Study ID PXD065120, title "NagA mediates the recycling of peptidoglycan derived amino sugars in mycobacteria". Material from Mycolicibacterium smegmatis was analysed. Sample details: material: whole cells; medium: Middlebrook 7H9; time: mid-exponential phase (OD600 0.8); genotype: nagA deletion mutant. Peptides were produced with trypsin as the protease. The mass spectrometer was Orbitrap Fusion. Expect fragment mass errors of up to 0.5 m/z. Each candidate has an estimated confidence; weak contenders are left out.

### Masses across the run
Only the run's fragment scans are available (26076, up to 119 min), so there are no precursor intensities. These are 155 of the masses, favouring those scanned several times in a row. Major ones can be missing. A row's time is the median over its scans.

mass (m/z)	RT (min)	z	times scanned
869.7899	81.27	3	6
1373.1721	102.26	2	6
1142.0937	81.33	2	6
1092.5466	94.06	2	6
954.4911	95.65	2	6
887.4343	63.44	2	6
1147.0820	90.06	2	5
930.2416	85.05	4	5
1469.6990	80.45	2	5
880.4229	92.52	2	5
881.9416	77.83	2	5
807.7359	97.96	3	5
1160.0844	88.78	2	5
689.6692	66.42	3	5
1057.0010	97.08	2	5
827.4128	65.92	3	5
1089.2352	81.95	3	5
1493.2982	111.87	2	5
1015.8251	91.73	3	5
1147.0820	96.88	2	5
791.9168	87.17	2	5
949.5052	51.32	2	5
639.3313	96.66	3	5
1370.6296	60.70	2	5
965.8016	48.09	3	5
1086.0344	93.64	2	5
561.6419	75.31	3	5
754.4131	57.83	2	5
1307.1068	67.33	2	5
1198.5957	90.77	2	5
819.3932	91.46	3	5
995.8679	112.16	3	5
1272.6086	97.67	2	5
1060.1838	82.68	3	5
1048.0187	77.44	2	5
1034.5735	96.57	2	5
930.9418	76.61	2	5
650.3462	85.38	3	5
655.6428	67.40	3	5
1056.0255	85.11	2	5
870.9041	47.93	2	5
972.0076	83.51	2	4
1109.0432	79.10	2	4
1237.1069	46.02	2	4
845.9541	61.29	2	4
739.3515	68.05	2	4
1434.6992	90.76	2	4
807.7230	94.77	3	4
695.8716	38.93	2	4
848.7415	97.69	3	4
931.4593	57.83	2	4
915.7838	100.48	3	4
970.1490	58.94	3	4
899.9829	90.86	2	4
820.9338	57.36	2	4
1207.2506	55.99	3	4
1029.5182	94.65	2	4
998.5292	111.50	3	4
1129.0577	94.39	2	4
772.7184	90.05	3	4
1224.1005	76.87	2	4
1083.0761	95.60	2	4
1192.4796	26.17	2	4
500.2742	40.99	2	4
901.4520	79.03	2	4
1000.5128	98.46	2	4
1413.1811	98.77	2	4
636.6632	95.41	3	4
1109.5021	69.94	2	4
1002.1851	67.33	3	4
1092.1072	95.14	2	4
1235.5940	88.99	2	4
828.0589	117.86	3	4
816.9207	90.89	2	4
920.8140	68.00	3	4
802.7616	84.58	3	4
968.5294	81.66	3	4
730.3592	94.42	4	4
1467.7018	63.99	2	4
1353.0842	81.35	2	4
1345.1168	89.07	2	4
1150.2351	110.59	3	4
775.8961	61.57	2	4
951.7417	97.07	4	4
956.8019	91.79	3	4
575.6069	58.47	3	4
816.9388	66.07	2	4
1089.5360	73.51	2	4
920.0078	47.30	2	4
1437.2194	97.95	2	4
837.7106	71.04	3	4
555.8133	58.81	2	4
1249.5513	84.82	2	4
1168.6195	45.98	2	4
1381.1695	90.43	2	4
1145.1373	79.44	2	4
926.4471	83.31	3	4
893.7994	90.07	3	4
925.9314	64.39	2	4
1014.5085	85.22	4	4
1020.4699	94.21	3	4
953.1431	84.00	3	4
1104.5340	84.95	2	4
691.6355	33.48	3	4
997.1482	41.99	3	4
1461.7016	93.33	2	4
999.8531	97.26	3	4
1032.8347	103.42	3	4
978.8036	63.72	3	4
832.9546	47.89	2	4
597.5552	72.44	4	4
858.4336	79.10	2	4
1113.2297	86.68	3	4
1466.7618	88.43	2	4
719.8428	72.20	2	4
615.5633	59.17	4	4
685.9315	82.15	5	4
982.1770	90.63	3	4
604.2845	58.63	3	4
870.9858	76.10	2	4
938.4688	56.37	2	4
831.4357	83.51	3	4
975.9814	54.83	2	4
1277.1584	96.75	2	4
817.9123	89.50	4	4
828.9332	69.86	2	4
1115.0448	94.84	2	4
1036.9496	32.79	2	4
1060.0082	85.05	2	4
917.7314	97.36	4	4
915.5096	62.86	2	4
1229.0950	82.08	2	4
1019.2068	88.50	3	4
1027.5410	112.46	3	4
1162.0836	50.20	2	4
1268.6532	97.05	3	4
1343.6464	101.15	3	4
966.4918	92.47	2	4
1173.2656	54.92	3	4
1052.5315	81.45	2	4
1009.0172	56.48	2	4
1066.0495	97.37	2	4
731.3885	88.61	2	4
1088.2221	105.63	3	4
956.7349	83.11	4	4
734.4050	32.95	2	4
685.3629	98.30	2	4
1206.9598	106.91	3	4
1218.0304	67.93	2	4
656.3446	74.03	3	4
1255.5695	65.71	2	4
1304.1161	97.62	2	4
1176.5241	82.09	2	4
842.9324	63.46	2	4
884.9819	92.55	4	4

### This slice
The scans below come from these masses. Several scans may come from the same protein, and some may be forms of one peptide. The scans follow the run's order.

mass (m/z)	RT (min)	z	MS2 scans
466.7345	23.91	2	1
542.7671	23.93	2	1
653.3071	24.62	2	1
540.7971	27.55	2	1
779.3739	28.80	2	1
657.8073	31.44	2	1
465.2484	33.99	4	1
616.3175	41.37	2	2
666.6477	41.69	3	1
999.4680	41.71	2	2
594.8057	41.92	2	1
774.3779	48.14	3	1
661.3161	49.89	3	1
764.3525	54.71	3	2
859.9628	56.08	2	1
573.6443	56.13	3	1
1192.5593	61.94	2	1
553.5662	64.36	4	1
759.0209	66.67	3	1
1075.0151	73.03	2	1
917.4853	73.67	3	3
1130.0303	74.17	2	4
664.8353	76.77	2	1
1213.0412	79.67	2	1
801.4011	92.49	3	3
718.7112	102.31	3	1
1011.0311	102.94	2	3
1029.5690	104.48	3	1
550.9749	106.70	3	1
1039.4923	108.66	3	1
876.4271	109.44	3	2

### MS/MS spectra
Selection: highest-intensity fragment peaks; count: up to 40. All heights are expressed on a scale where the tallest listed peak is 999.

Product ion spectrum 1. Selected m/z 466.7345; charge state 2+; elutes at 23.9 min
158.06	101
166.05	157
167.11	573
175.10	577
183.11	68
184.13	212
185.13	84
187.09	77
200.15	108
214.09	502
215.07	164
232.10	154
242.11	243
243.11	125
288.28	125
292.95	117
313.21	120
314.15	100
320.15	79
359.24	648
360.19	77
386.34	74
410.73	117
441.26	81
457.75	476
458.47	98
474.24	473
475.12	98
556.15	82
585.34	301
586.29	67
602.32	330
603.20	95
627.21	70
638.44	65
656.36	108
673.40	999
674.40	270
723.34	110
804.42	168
Peak annotations:
  175.10 y1
  288.28 y2
  359.24 y3
  474.24 y4
  602.32 y5
  673.40 y6
  804.42 y7
  158.06 y1-NH3
  585.34 y5-NH3
  656.36 y6-NH3
  242.11 b2-H2O
  313.21 b3-H2O
  441.26 b4-H2O
  556.15 b5-H2O
  627.21 b6-H2O
  232.10 a2
  457.75 precursor-H2O 2+
  360.19 y3 iso1
  475.12 y4 iso1
  586.29 y5-NH3 iso1
  603.20 y5 iso1
  674.40 y6 iso1
Best candidate: QMAQDAIR
Est. probability: 0.99
Source protein: ErfK/YbiS/YcfS/YnhG family protein (MSMEI_0226, I7FVU1)

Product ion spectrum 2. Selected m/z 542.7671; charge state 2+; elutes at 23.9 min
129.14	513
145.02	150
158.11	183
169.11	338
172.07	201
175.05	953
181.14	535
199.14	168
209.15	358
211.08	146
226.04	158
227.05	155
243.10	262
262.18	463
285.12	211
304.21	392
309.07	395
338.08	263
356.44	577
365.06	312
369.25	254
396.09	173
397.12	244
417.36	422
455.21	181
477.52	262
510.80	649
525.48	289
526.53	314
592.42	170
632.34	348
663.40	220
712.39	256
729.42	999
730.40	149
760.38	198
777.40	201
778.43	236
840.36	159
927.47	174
Peak annotations:
  175.05 y1
  304.21 y2
  417.36 y3
  632.34 y5
  729.42 y6
  158.11 y1-NH3
  712.39 y6-NH3
  840.36 y7-H2O
  209.15 b2-H2O
  338.08 b3-H2O
  199.14 a2
  356.44 b3 or y6-H2O 2+
  730.40 y6 iso1
Best candidate: EPEPNTIER
Est. probability: 0.99
Source protein: Acyl-CoA thioesterase (MSMEI_6047, I7FUC6)

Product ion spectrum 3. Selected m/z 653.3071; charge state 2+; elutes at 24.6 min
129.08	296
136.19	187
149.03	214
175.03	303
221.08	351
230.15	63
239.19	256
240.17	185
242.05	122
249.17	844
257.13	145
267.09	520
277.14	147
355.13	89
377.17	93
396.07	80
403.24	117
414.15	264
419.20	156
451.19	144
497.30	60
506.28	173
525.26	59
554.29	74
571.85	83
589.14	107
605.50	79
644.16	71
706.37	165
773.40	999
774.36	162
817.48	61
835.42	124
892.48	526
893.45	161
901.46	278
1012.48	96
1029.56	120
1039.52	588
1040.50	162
Peak annotations:
  175.03 y1
  377.17 y3
  506.28 y4
  605.50 y5
  706.37 y6
  835.42 y7
  892.48 y8
  1039.52 y9
  267.09 b2
  414.15 b3
  817.48 y7-H2O
  249.17 b2-H2O
  396.07 b3-H2O
  1012.48 b9-H2O
  239.19 a2
  644.16 precursor-H2O 2+
  893.45 y8 iso1
  1040.50 y9 iso1
Best candidate: EHFGETVETTR
Est. probability: 0.99
Source protein: L-erythrulose-1-phosphate isomerase (lerI, A0R756)

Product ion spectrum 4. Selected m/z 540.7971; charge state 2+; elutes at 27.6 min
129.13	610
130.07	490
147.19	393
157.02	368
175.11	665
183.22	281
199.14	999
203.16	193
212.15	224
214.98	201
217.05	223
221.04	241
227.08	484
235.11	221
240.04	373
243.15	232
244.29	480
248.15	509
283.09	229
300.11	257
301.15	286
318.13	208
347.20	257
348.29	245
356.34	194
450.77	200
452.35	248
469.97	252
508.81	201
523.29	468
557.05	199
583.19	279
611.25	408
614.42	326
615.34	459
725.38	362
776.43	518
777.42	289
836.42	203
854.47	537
Peak annotations:
  147.19 y1
  244.29 y2
  452.35 y4
  523.29 y5
  725.38 y7
  854.47 y8
  227.08 b2
  356.34 b3
  129.13 y1-H2O
  836.42 y8-H2O
  199.14 a2
Best candidate: ILEMAAAHPK
Est. probability: 0.99
Source protein: L-erythrulose-1-phosphate isomerase (lerI, A0R756)

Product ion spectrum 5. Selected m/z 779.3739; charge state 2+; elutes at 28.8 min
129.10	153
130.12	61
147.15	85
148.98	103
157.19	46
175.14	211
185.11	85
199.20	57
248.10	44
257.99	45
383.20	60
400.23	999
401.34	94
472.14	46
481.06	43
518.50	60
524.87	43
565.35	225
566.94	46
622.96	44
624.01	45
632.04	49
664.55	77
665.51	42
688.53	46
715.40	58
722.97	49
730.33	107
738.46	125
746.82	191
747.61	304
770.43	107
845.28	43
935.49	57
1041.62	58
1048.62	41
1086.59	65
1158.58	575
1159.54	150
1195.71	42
Peak annotations:
  175.14 y1
  400.23 y3
  565.35 y9 2+
  622.96 y10 2+
  722.97 y12 2+
  185.11 b2
  1158.58 b10
  383.20 y3-NH3
  1041.62 y8-NH3
  472.14 a5
  770.43 precursor-H2O 2+
  401.34 y3 iso1
  1159.54 b10 iso1
Best candidate: LAEDAWNSRDPQR
Est. probability: 0.99
Source protein: Response regulator receiver domain protein (MSMEI_6082, I7FUF6)

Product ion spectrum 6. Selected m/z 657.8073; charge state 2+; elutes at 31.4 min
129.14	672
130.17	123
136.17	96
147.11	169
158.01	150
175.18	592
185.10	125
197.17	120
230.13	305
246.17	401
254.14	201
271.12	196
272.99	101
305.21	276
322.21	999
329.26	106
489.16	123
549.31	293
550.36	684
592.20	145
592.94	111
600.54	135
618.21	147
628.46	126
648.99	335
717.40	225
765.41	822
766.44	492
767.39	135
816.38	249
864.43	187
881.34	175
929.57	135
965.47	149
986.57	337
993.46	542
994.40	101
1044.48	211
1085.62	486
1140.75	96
Peak annotations:
  175.18 y1
  322.21 y2
  550.36 y4
  766.44 y6
  881.34 y7
  1044.48 y8
  271.12 b3
  549.31 b5
  765.41 b7
  864.43 b8
  993.46 b9
  305.21 y2-NH3
  254.14 b3-NH3
  965.47 a9
  648.99 precursor-H2O 2+
  136.17 immonium Y
  767.39 y6 iso1
  994.40 b9 iso1
Best candidate: GGRYDTDVEFR
Est. probability: 0.99
Source protein: Acyl-CoA thioesterase (MSMEI_6047, I7FUC6)

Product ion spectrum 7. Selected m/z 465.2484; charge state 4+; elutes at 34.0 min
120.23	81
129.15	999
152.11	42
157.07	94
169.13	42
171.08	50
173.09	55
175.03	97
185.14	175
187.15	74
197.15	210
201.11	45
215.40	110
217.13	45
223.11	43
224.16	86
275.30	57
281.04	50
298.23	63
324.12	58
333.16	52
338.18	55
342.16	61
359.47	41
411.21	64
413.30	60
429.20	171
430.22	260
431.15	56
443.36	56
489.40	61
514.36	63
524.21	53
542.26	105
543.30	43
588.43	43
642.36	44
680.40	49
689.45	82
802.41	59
Peak annotations:
  175.03 y1
  333.16 y3
  430.22 y4
  680.40 y6
  342.16 b3
  429.20 b4
  542.26 b5
  157.07 y1-H2O
  187.15 b2-H2O
  324.12 b3-H2O
  411.21 b4-H2O
  524.21 b5-H2O
  215.40 b4 2+ or y4 2+
  120.23 immonium F
  431.15 y4 iso1
Best candidate: GFHSLVIAEHSHIPASR
Est. probability: 0.99
Source protein: N5,N10-methylenetetrahydromethanopterin reductase-related protein (MSMEG_1996, A0QTX2)

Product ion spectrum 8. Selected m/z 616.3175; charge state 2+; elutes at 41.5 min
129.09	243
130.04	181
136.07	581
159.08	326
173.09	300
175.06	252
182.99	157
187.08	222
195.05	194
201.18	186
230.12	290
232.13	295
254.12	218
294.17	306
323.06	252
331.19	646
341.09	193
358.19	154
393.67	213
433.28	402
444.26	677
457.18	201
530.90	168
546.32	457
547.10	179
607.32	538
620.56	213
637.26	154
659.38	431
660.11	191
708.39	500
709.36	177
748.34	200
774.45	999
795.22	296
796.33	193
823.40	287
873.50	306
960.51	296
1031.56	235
Peak annotations:
  175.06 y1
  232.13 y2
  433.28 y4
  546.32 y5
  659.38 y6
  774.45 y7
  873.50 y8
  960.51 y9
  1031.56 y10
  201.18 b2
  182.99 b2-H2O
  254.12 b3-H2O
  341.09 b4-H2O
  173.09 a2
  331.19 a4
  607.32 precursor-H2O 2+
Best candidate: EAASVDLISNGR
Est. probability: 0.99
Source protein: N5,N10-methylenetetrahydromethanopterin reductase-related protein (MSMEG_1996, A0QTX2)

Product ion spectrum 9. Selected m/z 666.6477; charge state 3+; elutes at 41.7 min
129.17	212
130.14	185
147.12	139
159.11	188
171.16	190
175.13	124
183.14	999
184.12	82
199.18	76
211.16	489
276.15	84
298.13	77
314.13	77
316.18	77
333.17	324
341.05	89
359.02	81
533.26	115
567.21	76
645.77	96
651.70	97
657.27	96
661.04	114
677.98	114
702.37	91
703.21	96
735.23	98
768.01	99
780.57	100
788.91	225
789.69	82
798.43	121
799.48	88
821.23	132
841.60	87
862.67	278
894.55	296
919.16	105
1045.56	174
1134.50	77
Peak annotations:
  147.12 y1
  333.17 y2
  533.26 y4
  798.43 y6
  677.98 y12 2+
  735.23 y13 2+
  821.23 y15 2+
  894.55 y16 2+
  211.16 b2
  129.17 y1-H2O
  316.18 y2-NH3
  768.01 b15-H2O 2+
  183.14 a2
  159.11 immonium W
Best candidate: PLFGDNGSGM[+15.9949]HAHQSLWK
Est. probability: 0.98
Source protein: Glutamine synthetase (glnA, A0R079)

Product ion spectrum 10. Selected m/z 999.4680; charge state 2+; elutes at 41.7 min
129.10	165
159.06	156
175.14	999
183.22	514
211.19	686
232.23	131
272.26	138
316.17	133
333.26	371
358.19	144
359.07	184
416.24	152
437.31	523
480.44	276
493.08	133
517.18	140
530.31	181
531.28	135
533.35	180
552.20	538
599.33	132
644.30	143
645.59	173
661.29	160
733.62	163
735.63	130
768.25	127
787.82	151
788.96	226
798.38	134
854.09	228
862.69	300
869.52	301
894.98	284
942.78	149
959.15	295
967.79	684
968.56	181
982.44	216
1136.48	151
Same neutral mass as scan 9, in a different charge state and at about the same time. Shared peaks include scan 9's b2, y2, y4 and y6.
Peak annotations:
  333.26 y2
  533.35 y4
  661.29 y5
  798.38 y6
  869.52 y7
  211.19 b2
  358.19 b3
  530.31 b5
  644.30 b6
  129.10 y1-H2O
  316.17 y2-NH3
  1136.48 y9-NH3
  183.22 a2
  159.06 immonium W
Best candidate: PLFGDNGSGM[+15.9949]HAHQSLWK
Est. probability: 0.98
Source protein: Glutamine synthetase (glnA, A0R079)

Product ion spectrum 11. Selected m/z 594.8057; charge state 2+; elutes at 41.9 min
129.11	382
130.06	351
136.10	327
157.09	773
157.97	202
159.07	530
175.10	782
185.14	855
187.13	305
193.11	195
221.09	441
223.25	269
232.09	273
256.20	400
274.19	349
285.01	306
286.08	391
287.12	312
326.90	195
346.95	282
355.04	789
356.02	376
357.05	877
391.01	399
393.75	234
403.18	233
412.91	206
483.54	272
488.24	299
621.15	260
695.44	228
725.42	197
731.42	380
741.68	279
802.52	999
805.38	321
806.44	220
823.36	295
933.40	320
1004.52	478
Peak annotations:
  175.10 y1
  488.24 y4
  731.42 y6
  802.52 y7
  933.40 y8
  1004.52 y9
  185.14 b2
  256.20 b3
  157.09 a2 or y1-H2O
Best candidate: LAAMAQDLAER
Est. probability: 0.99
Source protein: Transcriptional regulator (MSMEG_3741, A0QYQ2)

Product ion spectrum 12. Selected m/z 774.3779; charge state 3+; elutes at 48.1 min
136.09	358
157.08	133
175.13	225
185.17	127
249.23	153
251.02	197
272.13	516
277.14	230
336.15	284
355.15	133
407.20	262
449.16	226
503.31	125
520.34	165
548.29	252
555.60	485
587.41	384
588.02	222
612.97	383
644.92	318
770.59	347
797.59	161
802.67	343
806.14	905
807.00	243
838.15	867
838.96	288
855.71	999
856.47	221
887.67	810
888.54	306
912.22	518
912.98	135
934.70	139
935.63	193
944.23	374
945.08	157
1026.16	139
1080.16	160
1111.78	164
Peak annotations:
  175.13 y1
  587.41 y9 2+
  644.92 y10 2+
  802.67 y13 2+
  838.15 y14 2+
  887.67 y15 2+
  944.23 y16 2+
  1111.78 y19 2+
  157.08 b2
  272.13 b3
  548.29 b5
  407.20 a4
  520.34 a5
  136.09 immonium Y
Best candidate: VGDYLVATVDDSTHQM[+15.9949]EIRR
Est. probability: 0.99
Source protein: ErfK/YbiS/YcfS/YnhG family protein (MSMEI_0226, I7FVU1)

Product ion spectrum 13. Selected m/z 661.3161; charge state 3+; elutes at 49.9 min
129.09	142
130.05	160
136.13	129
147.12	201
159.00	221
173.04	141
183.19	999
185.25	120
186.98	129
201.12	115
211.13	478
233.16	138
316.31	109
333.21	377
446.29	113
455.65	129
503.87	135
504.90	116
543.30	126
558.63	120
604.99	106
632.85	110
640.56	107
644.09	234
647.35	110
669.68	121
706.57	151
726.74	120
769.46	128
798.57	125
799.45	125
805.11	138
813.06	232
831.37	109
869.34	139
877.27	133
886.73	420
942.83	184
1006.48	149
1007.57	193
Against scan 9, this peptide measures about 15.99 Da lighter. The peaks in common include scan 9's b2, y1 and y2. Moved by the same mass, divided by the ion's charge: scan 9's y12 2+ to 669.68, y13 2+ to 726.74, y15 2+ to 813.06, y16 2+ to 886.73.
Peak annotations:
  147.12 y1
  333.21 y2
  446.29 y3
  869.34 y7
  1006.48 y8
  503.87 y8 2+
  669.68 y12 2+
  726.74 y13 2+
  813.06 y15 2+
  886.73 y16 2+
  942.83 y17 2+
  211.13 b2
  129.09 y1-H2O
  130.05 y1-NH3
  183.19 a2
  159.00 immonium W
Best candidate: PLFGDNGSGMHAHQSLWK
Est. probability: 0.99
Source protein: Glutamine synthetase (glnA, A0R079)

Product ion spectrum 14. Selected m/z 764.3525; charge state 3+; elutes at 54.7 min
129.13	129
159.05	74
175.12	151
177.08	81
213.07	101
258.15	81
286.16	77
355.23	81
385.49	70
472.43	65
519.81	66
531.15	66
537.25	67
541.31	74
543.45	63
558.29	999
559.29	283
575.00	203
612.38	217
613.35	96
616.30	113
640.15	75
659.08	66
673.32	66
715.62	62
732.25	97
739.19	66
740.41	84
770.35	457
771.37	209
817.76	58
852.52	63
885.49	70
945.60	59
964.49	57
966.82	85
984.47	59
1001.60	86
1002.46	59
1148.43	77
Peak annotations:
  175.12 y1
  558.29 y5
  673.32 y6
  770.35 y7
  1001.60 b9
  1148.43 b10
  575.00 b10 2+
  541.31 y5-NH3
  984.47 b9-NH3
  177.08 a2
  559.29 y5 iso1
  771.37 y7 iso1
  1002.46 b9 iso1
Best candidate: GFQSIHESDM[+15.9949]M[+15.9949]LLPDPNTAR
Est. probability: 0.90
Source protein: Glutamine synthetase (glnA, A0R079)

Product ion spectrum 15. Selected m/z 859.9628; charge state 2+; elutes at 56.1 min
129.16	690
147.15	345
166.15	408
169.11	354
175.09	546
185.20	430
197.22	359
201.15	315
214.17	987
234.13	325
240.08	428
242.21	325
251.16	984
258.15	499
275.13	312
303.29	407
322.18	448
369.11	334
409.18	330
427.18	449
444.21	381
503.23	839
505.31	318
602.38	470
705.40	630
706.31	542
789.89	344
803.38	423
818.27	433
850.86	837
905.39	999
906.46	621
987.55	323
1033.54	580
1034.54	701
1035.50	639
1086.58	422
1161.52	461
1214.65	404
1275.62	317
Peak annotations:
  147.15 y1
  275.13 y2
  505.31 y4
  214.17 b2
  987.55 b9
  1086.58 b10
  1214.65 b12
  129.16 a1 or y1-H2O
  803.38 y8 or b7
  850.86 precursor-H2O 2+
Best candidate: RGFNIQSLAVGATEQK
Est. probability: 0.90
Source protein: Acetolactate synthase small subunit (ilvH, A0QUX7)

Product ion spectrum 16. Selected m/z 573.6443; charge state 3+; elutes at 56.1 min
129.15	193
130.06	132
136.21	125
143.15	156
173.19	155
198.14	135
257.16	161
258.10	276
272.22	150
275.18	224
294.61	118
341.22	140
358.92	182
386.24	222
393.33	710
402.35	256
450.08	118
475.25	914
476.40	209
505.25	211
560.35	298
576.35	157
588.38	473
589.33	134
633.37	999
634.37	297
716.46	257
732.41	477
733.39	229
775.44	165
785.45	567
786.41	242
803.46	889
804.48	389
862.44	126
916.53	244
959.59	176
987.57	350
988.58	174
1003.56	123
The same neutral mass as scan 15, at another charge and at about the same time. Recurring here: that scan's b9, y2 and y4.
Peak annotations:
  275.18 y2
  505.25 y4
  576.35 y5
  633.37 y6
  732.41 y7
  1003.56 y10
  475.25 b4
  588.38 b5
  294.61 b5 2+
  716.46 b6
  358.92 b6 2+
  987.57 b9
  257.16 y2-H2O
  258.10 y2-NH3
  386.24 y3-H2O
  785.45 b7-H2O
  560.35 a5
  775.44 a7
  129.15 a1 or y1-H2O
  393.33 y8-H2O 2+ or b7-H2O 2+
  402.35 y8 2+ or b7 2+
  803.46 y8 or b7
  916.53 y9 or b8
  476.40 b4 iso1
  589.33 b5 iso1
  634.37 y6 iso1
  733.39 y7 iso1
  988.58 b9 iso1
Best candidate: RGFNIQSLAVGATEQK
Est. probability: 0.99
Source protein: Acetolactate synthase small subunit (ilvH, A0QUX7)

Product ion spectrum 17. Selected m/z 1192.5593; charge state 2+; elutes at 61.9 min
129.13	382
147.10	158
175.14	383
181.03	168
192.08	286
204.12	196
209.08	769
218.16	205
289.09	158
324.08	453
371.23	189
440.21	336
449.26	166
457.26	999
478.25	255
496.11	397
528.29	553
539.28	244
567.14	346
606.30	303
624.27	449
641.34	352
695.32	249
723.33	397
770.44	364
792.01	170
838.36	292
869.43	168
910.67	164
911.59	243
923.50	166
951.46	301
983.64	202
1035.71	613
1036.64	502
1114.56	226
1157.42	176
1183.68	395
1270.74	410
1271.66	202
Peak annotations:
  175.14 y1
  457.26 y4
  528.29 y5
  641.34 y6
  770.44 y7
  869.43 y8
  983.64 y9
  1270.74 y12
  1157.42 y22 2+
  209.08 b2
  324.08 b3
  496.11 b5
  567.14 b6
  624.27 b7
  723.33 b8
  838.36 b9
  951.46 b10
  1114.56 b11
  440.21 y4-NH3
  192.08 b2-NH3
  478.25 b5-H2O
  606.30 b7-H2O
  181.03 a2
  539.28 a6
  695.32 a8
  923.50 a10
  1271.66 y12 iso1
Best candidate: AHDGDAGVDLYSAENVELAPGQR
Est. probability: 0.99
Source protein: Deoxyuridine 5'-triphosphate nucleotidohydrolase (dut, A0QW08)

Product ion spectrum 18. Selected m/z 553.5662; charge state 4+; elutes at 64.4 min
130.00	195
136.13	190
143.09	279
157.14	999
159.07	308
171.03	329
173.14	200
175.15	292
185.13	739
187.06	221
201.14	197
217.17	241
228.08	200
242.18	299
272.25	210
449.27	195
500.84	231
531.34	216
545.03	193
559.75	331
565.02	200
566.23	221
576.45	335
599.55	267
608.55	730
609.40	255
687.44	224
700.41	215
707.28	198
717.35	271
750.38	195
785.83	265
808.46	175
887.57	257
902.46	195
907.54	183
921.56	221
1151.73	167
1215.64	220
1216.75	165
Peak annotations:
  175.15 y1
  272.25 y2
  559.75 y10 2+
  1215.64 y11
  608.55 y11 2+
  700.41 y13 2+
  750.38 y14 2+
  785.83 y15 2+
  185.13 b2
  902.46 b19 2+
  907.54 y8-NH3
  157.14 a2 or y1-H2O
  1216.75 y11 iso1
Best candidate: ALVSTGIAVAIPHGM[+15.9949]VGLVHPR
Est. probability: 0.90
Source protein: Deoxyuridine 5'-triphosphate nucleotidohydrolase (dut, A0QW08)

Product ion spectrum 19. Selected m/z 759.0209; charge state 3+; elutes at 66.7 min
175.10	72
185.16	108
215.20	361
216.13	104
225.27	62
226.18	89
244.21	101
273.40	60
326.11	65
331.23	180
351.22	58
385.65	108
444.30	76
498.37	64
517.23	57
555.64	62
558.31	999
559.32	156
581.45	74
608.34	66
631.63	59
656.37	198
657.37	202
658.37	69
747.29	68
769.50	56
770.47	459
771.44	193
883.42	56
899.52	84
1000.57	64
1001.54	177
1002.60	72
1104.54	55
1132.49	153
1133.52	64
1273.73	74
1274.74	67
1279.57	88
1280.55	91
Relative to scan 14, the neutral mass is about 15.99 Da lighter. The peaks in common include scan 14's b9, y1, y5 and y7. Shifted by that mass: that scan's b10 to 1132.49.
Peak annotations:
  175.10 y1
  558.31 y5
  770.47 y7
  385.65 y7 2+
  883.42 y8
  1001.54 b9
  1132.49 b10
  1279.57 b11
  444.30 y4-NH3
  656.37 y6-NH3
  559.32 y5 iso1
  1002.60 b9 iso1
  1133.52 b10 iso1
Best candidate: GFQSIHESDMM[+15.9949]LLPDPNTAR
Est. probability: 0.80
Alternative assignments: GFQSIHESDM[+15.9949]MLLPDPNTAR - 0.05
Positional isomers that this scan does not fully resolve.
Source protein: Glutamine synthetase (glnA, A0R079)

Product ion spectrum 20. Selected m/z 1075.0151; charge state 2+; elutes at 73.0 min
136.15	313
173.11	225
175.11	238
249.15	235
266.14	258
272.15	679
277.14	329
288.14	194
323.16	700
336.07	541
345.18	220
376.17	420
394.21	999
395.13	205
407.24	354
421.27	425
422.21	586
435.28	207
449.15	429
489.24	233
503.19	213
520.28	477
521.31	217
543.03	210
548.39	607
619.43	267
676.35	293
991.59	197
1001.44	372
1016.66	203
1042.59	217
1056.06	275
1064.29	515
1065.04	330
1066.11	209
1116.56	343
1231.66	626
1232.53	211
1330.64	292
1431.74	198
Peak annotations:
  175.11 y1
  288.14 y2
  676.35 y5
  1001.44 y8
  1116.56 y9
  1231.66 y10
  1330.64 y11
  1431.74 y12
  272.15 b3
  435.28 b4
  1016.66 y18-H2O 2+
  407.24 a4
  520.28 a5
  619.43 a6
  548.39 y4 or b5
  136.15 immonium Y
  1232.53 y10 iso1
Best candidate: VGDYLVATVDDSTHQMEIR
Est. probability: 0.99
Source protein: ErfK/YbiS/YcfS/YnhG family protein (MSMEI_0226, I7FVU1)

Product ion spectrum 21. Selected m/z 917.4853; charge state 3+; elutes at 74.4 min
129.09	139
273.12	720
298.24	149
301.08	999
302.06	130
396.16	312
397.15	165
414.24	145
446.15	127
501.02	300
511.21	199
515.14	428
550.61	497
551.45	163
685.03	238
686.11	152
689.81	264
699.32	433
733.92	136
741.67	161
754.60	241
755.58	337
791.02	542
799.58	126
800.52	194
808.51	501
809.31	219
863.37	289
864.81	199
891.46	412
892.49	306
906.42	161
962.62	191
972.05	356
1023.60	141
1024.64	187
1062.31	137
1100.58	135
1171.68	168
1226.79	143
Peak annotations:
  397.15 y3
  511.21 y4
  808.51 y7
  1023.60 y9
  301.08 b2
  414.24 b3
  891.46 b8
  446.15 b8 2+
  515.14 b9 2+
  550.61 b10 2+
  699.32 b13 2+
  755.58 b14 2+
  791.02 b15 2+
  864.81 b16 2+
  972.05 b18 2+
  129.09 y1-H2O
  396.16 b3-H2O
  689.81 b13-H2O 2+
  1062.31 b20-H2O 2+
  273.12 a2
  906.42 b17-H2O 2+ or b17-NH3 2+
Best candidate: HYIGGILHHAPSLLAFTNPTVNSYK
Est. probability: 0.99
Source protein: Glutamine synthetase (glnA, A0R079)

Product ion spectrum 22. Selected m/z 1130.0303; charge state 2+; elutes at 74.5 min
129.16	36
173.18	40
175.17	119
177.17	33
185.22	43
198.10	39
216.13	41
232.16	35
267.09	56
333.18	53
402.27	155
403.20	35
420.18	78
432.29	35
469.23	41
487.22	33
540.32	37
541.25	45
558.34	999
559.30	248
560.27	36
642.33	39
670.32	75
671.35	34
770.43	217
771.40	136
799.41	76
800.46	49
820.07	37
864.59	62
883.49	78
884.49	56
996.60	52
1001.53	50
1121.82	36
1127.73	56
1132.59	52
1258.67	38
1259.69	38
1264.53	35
Relative to scan 14, the neutral mass is about 31.99 Da lighter. Recurring here: that scan's b9, y1, y5 and y7.
Peak annotations:
  175.17 y1
  558.34 y5
  770.43 y7
  883.49 y8
  996.60 y9
  1127.73 y10
  1258.67 y11
  333.18 b3
  420.18 b4
  670.32 b6
  799.41 b7
  1001.53 b9
  1132.59 b10
  540.32 y5-H2O
  541.25 y5-NH3
  402.27 b4-H2O
  177.17 a2
  642.33 a6
  559.30 y5 iso1
  671.35 b6 iso1
  800.46 b7 iso1
  884.49 y8 iso1
Best candidate: GFQSIHESDMMLLPDPNTAR
Est. probability: 0.99
Source protein: Glutamine synthetase (glnA, A0R079)

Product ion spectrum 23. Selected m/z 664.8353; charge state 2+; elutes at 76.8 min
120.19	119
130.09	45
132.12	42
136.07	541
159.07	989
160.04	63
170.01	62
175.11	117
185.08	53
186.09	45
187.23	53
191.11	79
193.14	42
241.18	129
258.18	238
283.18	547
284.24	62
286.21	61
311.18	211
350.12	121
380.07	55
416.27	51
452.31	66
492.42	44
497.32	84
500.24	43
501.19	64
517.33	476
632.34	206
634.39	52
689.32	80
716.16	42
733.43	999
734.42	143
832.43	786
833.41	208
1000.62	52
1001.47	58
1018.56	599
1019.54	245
Peak annotations:
  175.11 y1
  416.27 y3
  517.33 y4
  632.34 y5
  733.43 y6
  832.43 y7
  1018.56 y8
  311.18 b2
  497.32 b3
  500.24 y4-NH3
  1000.62 y8-H2O
  1001.47 y8-NH3
  283.18 a2
  136.07 immonium Y
  159.07 immonium W
  734.42 y6 iso1
  833.41 y7 iso1
  1019.54 y8 iso1
Best candidate: FYWVTDTQLR
Est. probability: 0.99
Source protein: ErfK/YbiS/YcfS/YnhG family protein (MSMEI_0226, I7FVU1)

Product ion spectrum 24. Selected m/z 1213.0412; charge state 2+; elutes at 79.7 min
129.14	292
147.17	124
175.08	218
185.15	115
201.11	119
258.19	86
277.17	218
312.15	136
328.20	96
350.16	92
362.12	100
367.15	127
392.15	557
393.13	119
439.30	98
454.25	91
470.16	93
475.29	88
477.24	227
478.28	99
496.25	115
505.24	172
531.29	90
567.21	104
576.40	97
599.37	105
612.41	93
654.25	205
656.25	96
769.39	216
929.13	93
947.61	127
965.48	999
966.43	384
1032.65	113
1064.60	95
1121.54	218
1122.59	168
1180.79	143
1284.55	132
Peak annotations:
  147.17 y1
  367.15 y3
  496.25 y4
  567.21 y5
  654.25 y6
  769.39 y7
  965.48 y9
  1064.60 y10
  1121.54 y11
  1284.55 y12
  277.17 b2
  392.15 b3
  505.24 b4
  129.14 y1-H2O
  350.16 y3-NH3
  477.24 a4
  576.40 a5
  393.13 b3 iso1
  966.43 y9 iso1
  1122.59 y11 iso1
Best candidate: FEDIVM[+15.9949]DSSTYGVPVDSAEGYK
Est. probability: 0.99
Source protein: ErfK/YbiS/YcfS/YnhG family protein (MSMEI_0226, I7FVU1)

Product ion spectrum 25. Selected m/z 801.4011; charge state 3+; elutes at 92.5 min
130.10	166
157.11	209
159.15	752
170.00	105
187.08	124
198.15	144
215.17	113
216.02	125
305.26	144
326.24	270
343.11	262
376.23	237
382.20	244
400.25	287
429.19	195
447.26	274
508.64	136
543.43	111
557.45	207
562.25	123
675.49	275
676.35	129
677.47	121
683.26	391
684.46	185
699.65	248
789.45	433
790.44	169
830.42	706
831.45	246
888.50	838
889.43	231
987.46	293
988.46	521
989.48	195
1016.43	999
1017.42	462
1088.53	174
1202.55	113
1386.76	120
Peak annotations:
  305.26 y3
  376.23 y4
  447.26 y5
  562.25 y6
  675.49 y7
  789.45 y8
  888.50 y9
  987.46 y10
  1088.53 y11
  1202.55 y12
  1386.76 y14
  343.11 b2
  683.26 b5
  830.42 b6
  1016.43 b7
  508.64 b7 2+
  557.45 b8 2+
  130.10 y1-NH3
  429.19 y5-H2O
  326.24 b2-NH3
  988.46 a7
  159.15 immonium W
  676.35 y7 iso1
  790.44 y8 iso1
  831.45 b6 iso1
  889.43 y9 iso1
  1017.42 b7 iso1
Best candidate: WRPQDFWPSNTVVNIDAAGTK
Est. probability: 0.99
Source protein: ErfK/YbiS/YcfS/YnhG family protein (MSMEI_0226, I7FVU1)

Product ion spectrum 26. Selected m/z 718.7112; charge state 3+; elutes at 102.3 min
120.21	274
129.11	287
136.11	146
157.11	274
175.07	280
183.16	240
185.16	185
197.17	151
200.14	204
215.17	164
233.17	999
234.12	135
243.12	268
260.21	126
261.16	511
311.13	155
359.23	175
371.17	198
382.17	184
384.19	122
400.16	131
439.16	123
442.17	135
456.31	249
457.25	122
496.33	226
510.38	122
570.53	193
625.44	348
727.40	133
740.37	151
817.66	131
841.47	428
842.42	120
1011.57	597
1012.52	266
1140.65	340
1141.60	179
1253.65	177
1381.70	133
Peak annotations:
  175.07 y1
  359.23 y3
  496.33 y4
  625.44 y5
  740.37 y6
  371.17 y6 2+
  841.47 y7
  1011.57 y9
  1140.65 y10
  1253.65 y11
  1381.70 y13
  261.16 b2
  157.11 y1-H2O
  817.66 y16-H2O 2+
  233.17 a2
  842.42 y7 iso1
  1012.52 y9 iso1
  1141.60 y10 iso1
Best candidate: FILEQAAGALEGLTDEHLAR
Est. probability: 0.99
Source protein: L-erythrulose-1-phosphate isomerase (lerI, A0R756)

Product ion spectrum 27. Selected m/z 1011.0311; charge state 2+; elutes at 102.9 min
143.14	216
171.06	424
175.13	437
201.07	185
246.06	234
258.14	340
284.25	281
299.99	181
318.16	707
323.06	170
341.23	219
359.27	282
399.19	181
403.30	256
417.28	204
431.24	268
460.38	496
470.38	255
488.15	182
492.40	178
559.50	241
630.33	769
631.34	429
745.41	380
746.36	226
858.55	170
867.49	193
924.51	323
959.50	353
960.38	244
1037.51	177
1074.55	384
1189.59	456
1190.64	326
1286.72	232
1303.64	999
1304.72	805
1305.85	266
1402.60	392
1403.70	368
Peak annotations:
  175.13 y1
  246.06 y2
  359.27 y3
  460.38 y4
  559.50 y5
  630.33 y6
  745.41 y7
  858.55 y8
  959.50 y9
  1074.55 y10
  1189.59 y11
  1303.64 y12
  1402.60 y13
  171.06 b2
  284.25 b3
  341.23 y3-H2O
  143.14 a2
  746.36 y7 iso1
  960.38 y9 iso1
  1190.64 y11 iso1
  1304.72 y12 iso1
  1403.70 y13 iso1
Best candidate: IGISTFVNDDTIDAVTLAR
Est. probability: 0.99
Source protein: N5,N10-methylenetetrahydromethanopterin reductase-related protein (MSMEG_1996, A0QTX2)

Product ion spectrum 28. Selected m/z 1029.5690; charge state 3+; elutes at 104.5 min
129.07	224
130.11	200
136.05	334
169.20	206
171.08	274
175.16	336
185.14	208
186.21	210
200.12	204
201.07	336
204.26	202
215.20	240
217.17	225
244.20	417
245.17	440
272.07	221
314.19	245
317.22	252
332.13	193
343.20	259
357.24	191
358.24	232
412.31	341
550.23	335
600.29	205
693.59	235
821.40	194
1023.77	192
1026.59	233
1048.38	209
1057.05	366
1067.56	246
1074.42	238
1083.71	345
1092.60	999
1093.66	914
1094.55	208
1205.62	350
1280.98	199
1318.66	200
Peak annotations:
  175.16 y1
  1092.60 y10
  1205.62 y11
  1318.66 y12
  1057.05 y20 2+
  314.19 b3
  357.24 y3-H2O
  358.24 y3-NH3
  215.20 a2
  1023.77 precursor-H2O 3+
  136.05 immonium Y
Best candidate: ELAEYVAAKPPAGVQPFIIPSFTALTTVR
Est. probability: 0.60
Source protein: L-erythrulose-1-phosphate isomerase (lerI, A0R756), if the peptide is right

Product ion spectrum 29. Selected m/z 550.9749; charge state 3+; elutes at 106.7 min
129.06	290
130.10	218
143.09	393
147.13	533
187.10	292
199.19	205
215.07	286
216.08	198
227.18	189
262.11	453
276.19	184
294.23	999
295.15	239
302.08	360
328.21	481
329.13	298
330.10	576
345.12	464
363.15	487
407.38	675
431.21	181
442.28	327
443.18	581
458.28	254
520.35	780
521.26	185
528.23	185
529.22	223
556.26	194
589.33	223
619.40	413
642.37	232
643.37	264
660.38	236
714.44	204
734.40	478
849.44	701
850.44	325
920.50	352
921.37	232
Peak annotations:
  147.13 y1
  294.23 y2
  407.38 y3
  520.35 y4
  619.40 y5
  734.40 y6
  849.44 y7
  920.50 y8
  262.11 b2
  363.15 b3
  589.33 b5
  660.38 b6
  129.06 y1-H2O
  276.19 y2-H2O
  345.12 b3-H2O
  458.28 b4-H2O
  642.37 b6-H2O
  643.37 b6-NH3
  521.26 y4 iso1
  850.44 y7 iso1
  921.37 y8 iso1
Best candidate: FNTLLAAADDVLLFK
Est. probability: 0.99
Source protein: Glutamine synthetase (glnA, A0R079)

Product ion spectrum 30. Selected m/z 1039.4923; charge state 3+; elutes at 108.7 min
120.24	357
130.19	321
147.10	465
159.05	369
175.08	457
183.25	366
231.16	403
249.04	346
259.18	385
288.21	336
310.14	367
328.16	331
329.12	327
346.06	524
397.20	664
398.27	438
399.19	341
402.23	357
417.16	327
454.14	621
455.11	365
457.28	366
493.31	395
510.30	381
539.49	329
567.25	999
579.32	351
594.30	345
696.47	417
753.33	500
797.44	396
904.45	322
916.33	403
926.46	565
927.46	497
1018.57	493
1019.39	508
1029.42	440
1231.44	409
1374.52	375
Peak annotations:
  147.10 y1
  310.14 y2
  397.20 y3
  510.30 y4
  696.47 y5
  797.44 y6
  926.46 y7
  753.33 b6
  916.33 b7
  1029.42 b8
  120.24 immonium F
  159.05 immonium W
Best candidate: LEEDHEYLTEGGVFTEDLIETWISYK
Est. probability: 0.90
Source protein: Glutamine synthetase (glnA, A0R079)

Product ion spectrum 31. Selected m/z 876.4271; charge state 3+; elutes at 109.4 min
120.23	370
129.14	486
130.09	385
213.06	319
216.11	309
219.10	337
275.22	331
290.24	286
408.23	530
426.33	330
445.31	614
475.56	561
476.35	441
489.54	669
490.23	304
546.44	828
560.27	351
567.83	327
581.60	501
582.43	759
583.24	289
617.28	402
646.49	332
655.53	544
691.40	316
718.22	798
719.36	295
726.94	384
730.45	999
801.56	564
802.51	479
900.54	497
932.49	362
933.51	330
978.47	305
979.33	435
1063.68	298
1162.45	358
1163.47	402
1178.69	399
Peak annotations:
  275.22 y2
  445.31 y4
  560.27 y5
  730.45 y7
  801.56 y8
  932.49 y9
  718.22 b7
  1162.45 b11
  655.53 b12 2+
  646.49 b12-H2O 2+
  120.23 immonium F
  719.36 b7 iso1
Best candidate: C[+57.0215]PDSSGNPYLAFAAMLMAGIDGIKK
Est. probability: 0.90
Source protein: Glutamine synthetase (glnA, A0R079)

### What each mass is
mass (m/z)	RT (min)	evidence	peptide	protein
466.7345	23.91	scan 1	QMAQDAIR	ErfK/YbiS/YcfS/YnhG family protein (I7FVU1)
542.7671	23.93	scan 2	EPEPNTIER	Acyl-CoA thioesterase (I7FUC6)
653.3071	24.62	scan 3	EHFGETVETTR	lerI
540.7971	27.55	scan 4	ILEMAAAHPK	lerI
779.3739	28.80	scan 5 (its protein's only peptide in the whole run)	LAEDAWNSRDPQR	Response regulator receiver domain protein (I7FUF6) (rests on one peptide)
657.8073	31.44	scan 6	GGRYDTDVEFR	Acyl-CoA thioesterase (I7FUC6)
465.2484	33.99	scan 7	GFHSLVIAEHSHIPASR	N5,N10-methylenetetrahydromethanopterin reductase-related protein (A0QTX2)
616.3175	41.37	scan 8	EAASVDLISNGR	N5,N10-methylenetetrahydromethanopterin reductase-related protein (A0QTX2)
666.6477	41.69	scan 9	PLFGDNGSGM[+15.9949]HAHQSLWK	glnA
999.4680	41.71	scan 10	PLFGDNGSGM[+15.9949]HAHQSLWK	glnA
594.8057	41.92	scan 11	LAAMAQDLAER	Transcriptional regulator (A0QYQ2)
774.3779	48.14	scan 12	VGDYLVATVDDSTHQM[+15.9949]EIRR	ErfK/YbiS/YcfS/YnhG family protein (I7FVU1)
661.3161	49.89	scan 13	PLFGDNGSGMHAHQSLWK	glnA
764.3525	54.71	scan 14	GFQSIHESDM[+15.9949]M[+15.9949]LLPDPNTAR	glnA
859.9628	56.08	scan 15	RGFNIQSLAVGATEQK	ilvH
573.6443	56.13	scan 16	RGFNIQSLAVGATEQK	ilvH
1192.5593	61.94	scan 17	AHDGDAGVDLYSAENVELAPGQR	dut
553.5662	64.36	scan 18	ALVSTGIAVAIPHGM[+15.9949]VGLVHPR	dut
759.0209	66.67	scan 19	GFQSIHESDMM[+15.9949]LLPDPNTAR (site uncertain)	glnA
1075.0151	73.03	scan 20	VGDYLVATVDDSTHQMEIR	ErfK/YbiS/YcfS/YnhG family protein (I7FVU1)
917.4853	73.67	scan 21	HYIGGILHHAPSLLAFTNPTVNSYK	glnA
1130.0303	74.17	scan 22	GFQSIHESDMMLLPDPNTAR	glnA
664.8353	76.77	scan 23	FYWVTDTQLR	ErfK/YbiS/YcfS/YnhG family protein (I7FVU1)
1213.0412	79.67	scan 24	FEDIVM[+15.9949]DSSTYGVPVDSAEGYK	ErfK/YbiS/YcfS/YnhG family protein (I7FVU1)
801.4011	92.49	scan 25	WRPQDFWPSNTVVNIDAAGTK	ErfK/YbiS/YcfS/YnhG family protein (I7FVU1)
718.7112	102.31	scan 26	FILEQAAGALEGLTDEHLAR	lerI
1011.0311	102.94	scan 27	IGISTFVNDDTIDAVTLAR	N5,N10-methylenetetrahydromethanopterin reductase-related protein (A0QTX2)
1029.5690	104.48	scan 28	ELAEYVAAKPPAGVQPFIIPSFTALTTVR (uncertain)	lerI, if the peptide is right
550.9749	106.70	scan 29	FNTLLAAADDVLLFK	glnA
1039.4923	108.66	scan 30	LEEDHEYLTEGGVFTEDLIETWISYK	glnA
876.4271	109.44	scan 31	C[+57.0215]PDSSGNPYLAFAAMLMAGIDGIKK	glnA

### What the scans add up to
- Scans 1, 12, 20, 23, 24 and 25: 6 peptides of ErfK/YbiS/YcfS/YnhG family protein (MSMEI_0226, I7FVU1). These scans cover residues 149-156, 167-197, 202-221 and 253-274 of its 352 residues.
- Scans 2 and 6: 2 peptides of Acyl-CoA thioesterase (MSMEI_6047, I7FUC6). These scans cover residues 24-32 and 66-76 of its 265 residues.
- Scans 3, 4 and 26: 3 peptides of L-erythrulose-1-phosphate isomerase (lerI, A0R756). These scans cover residues 111-121, 153-172 and 251-260 of its 263 residues. Scan 28 may belong here too.
- Scans 7, 8 and 27: 3 peptides of N5,N10-methylenetetrahydromethanopterin reductase-related protein (MSMEG_1996, A0QTX2). These scans cover residues 14-32, 38-54 and 108-119 of its 287 residues.
- Scans 9, 10, 13, 14, 19, 21, 22, 29, 30 and 31: 6 peptides of Glutamine synthetase (glnA, A0R079). These scans cover residues 60-79, 232-246, 266-283, 304-328, 369-393 and 430-455 of its 478 residues.
- Scans 17 and 18: 2 peptides of Deoxyuridine 5'-triphosphate nucleotidohydrolase (dut, A0QW08). These scans cover residues 20-64 of its 154 residues.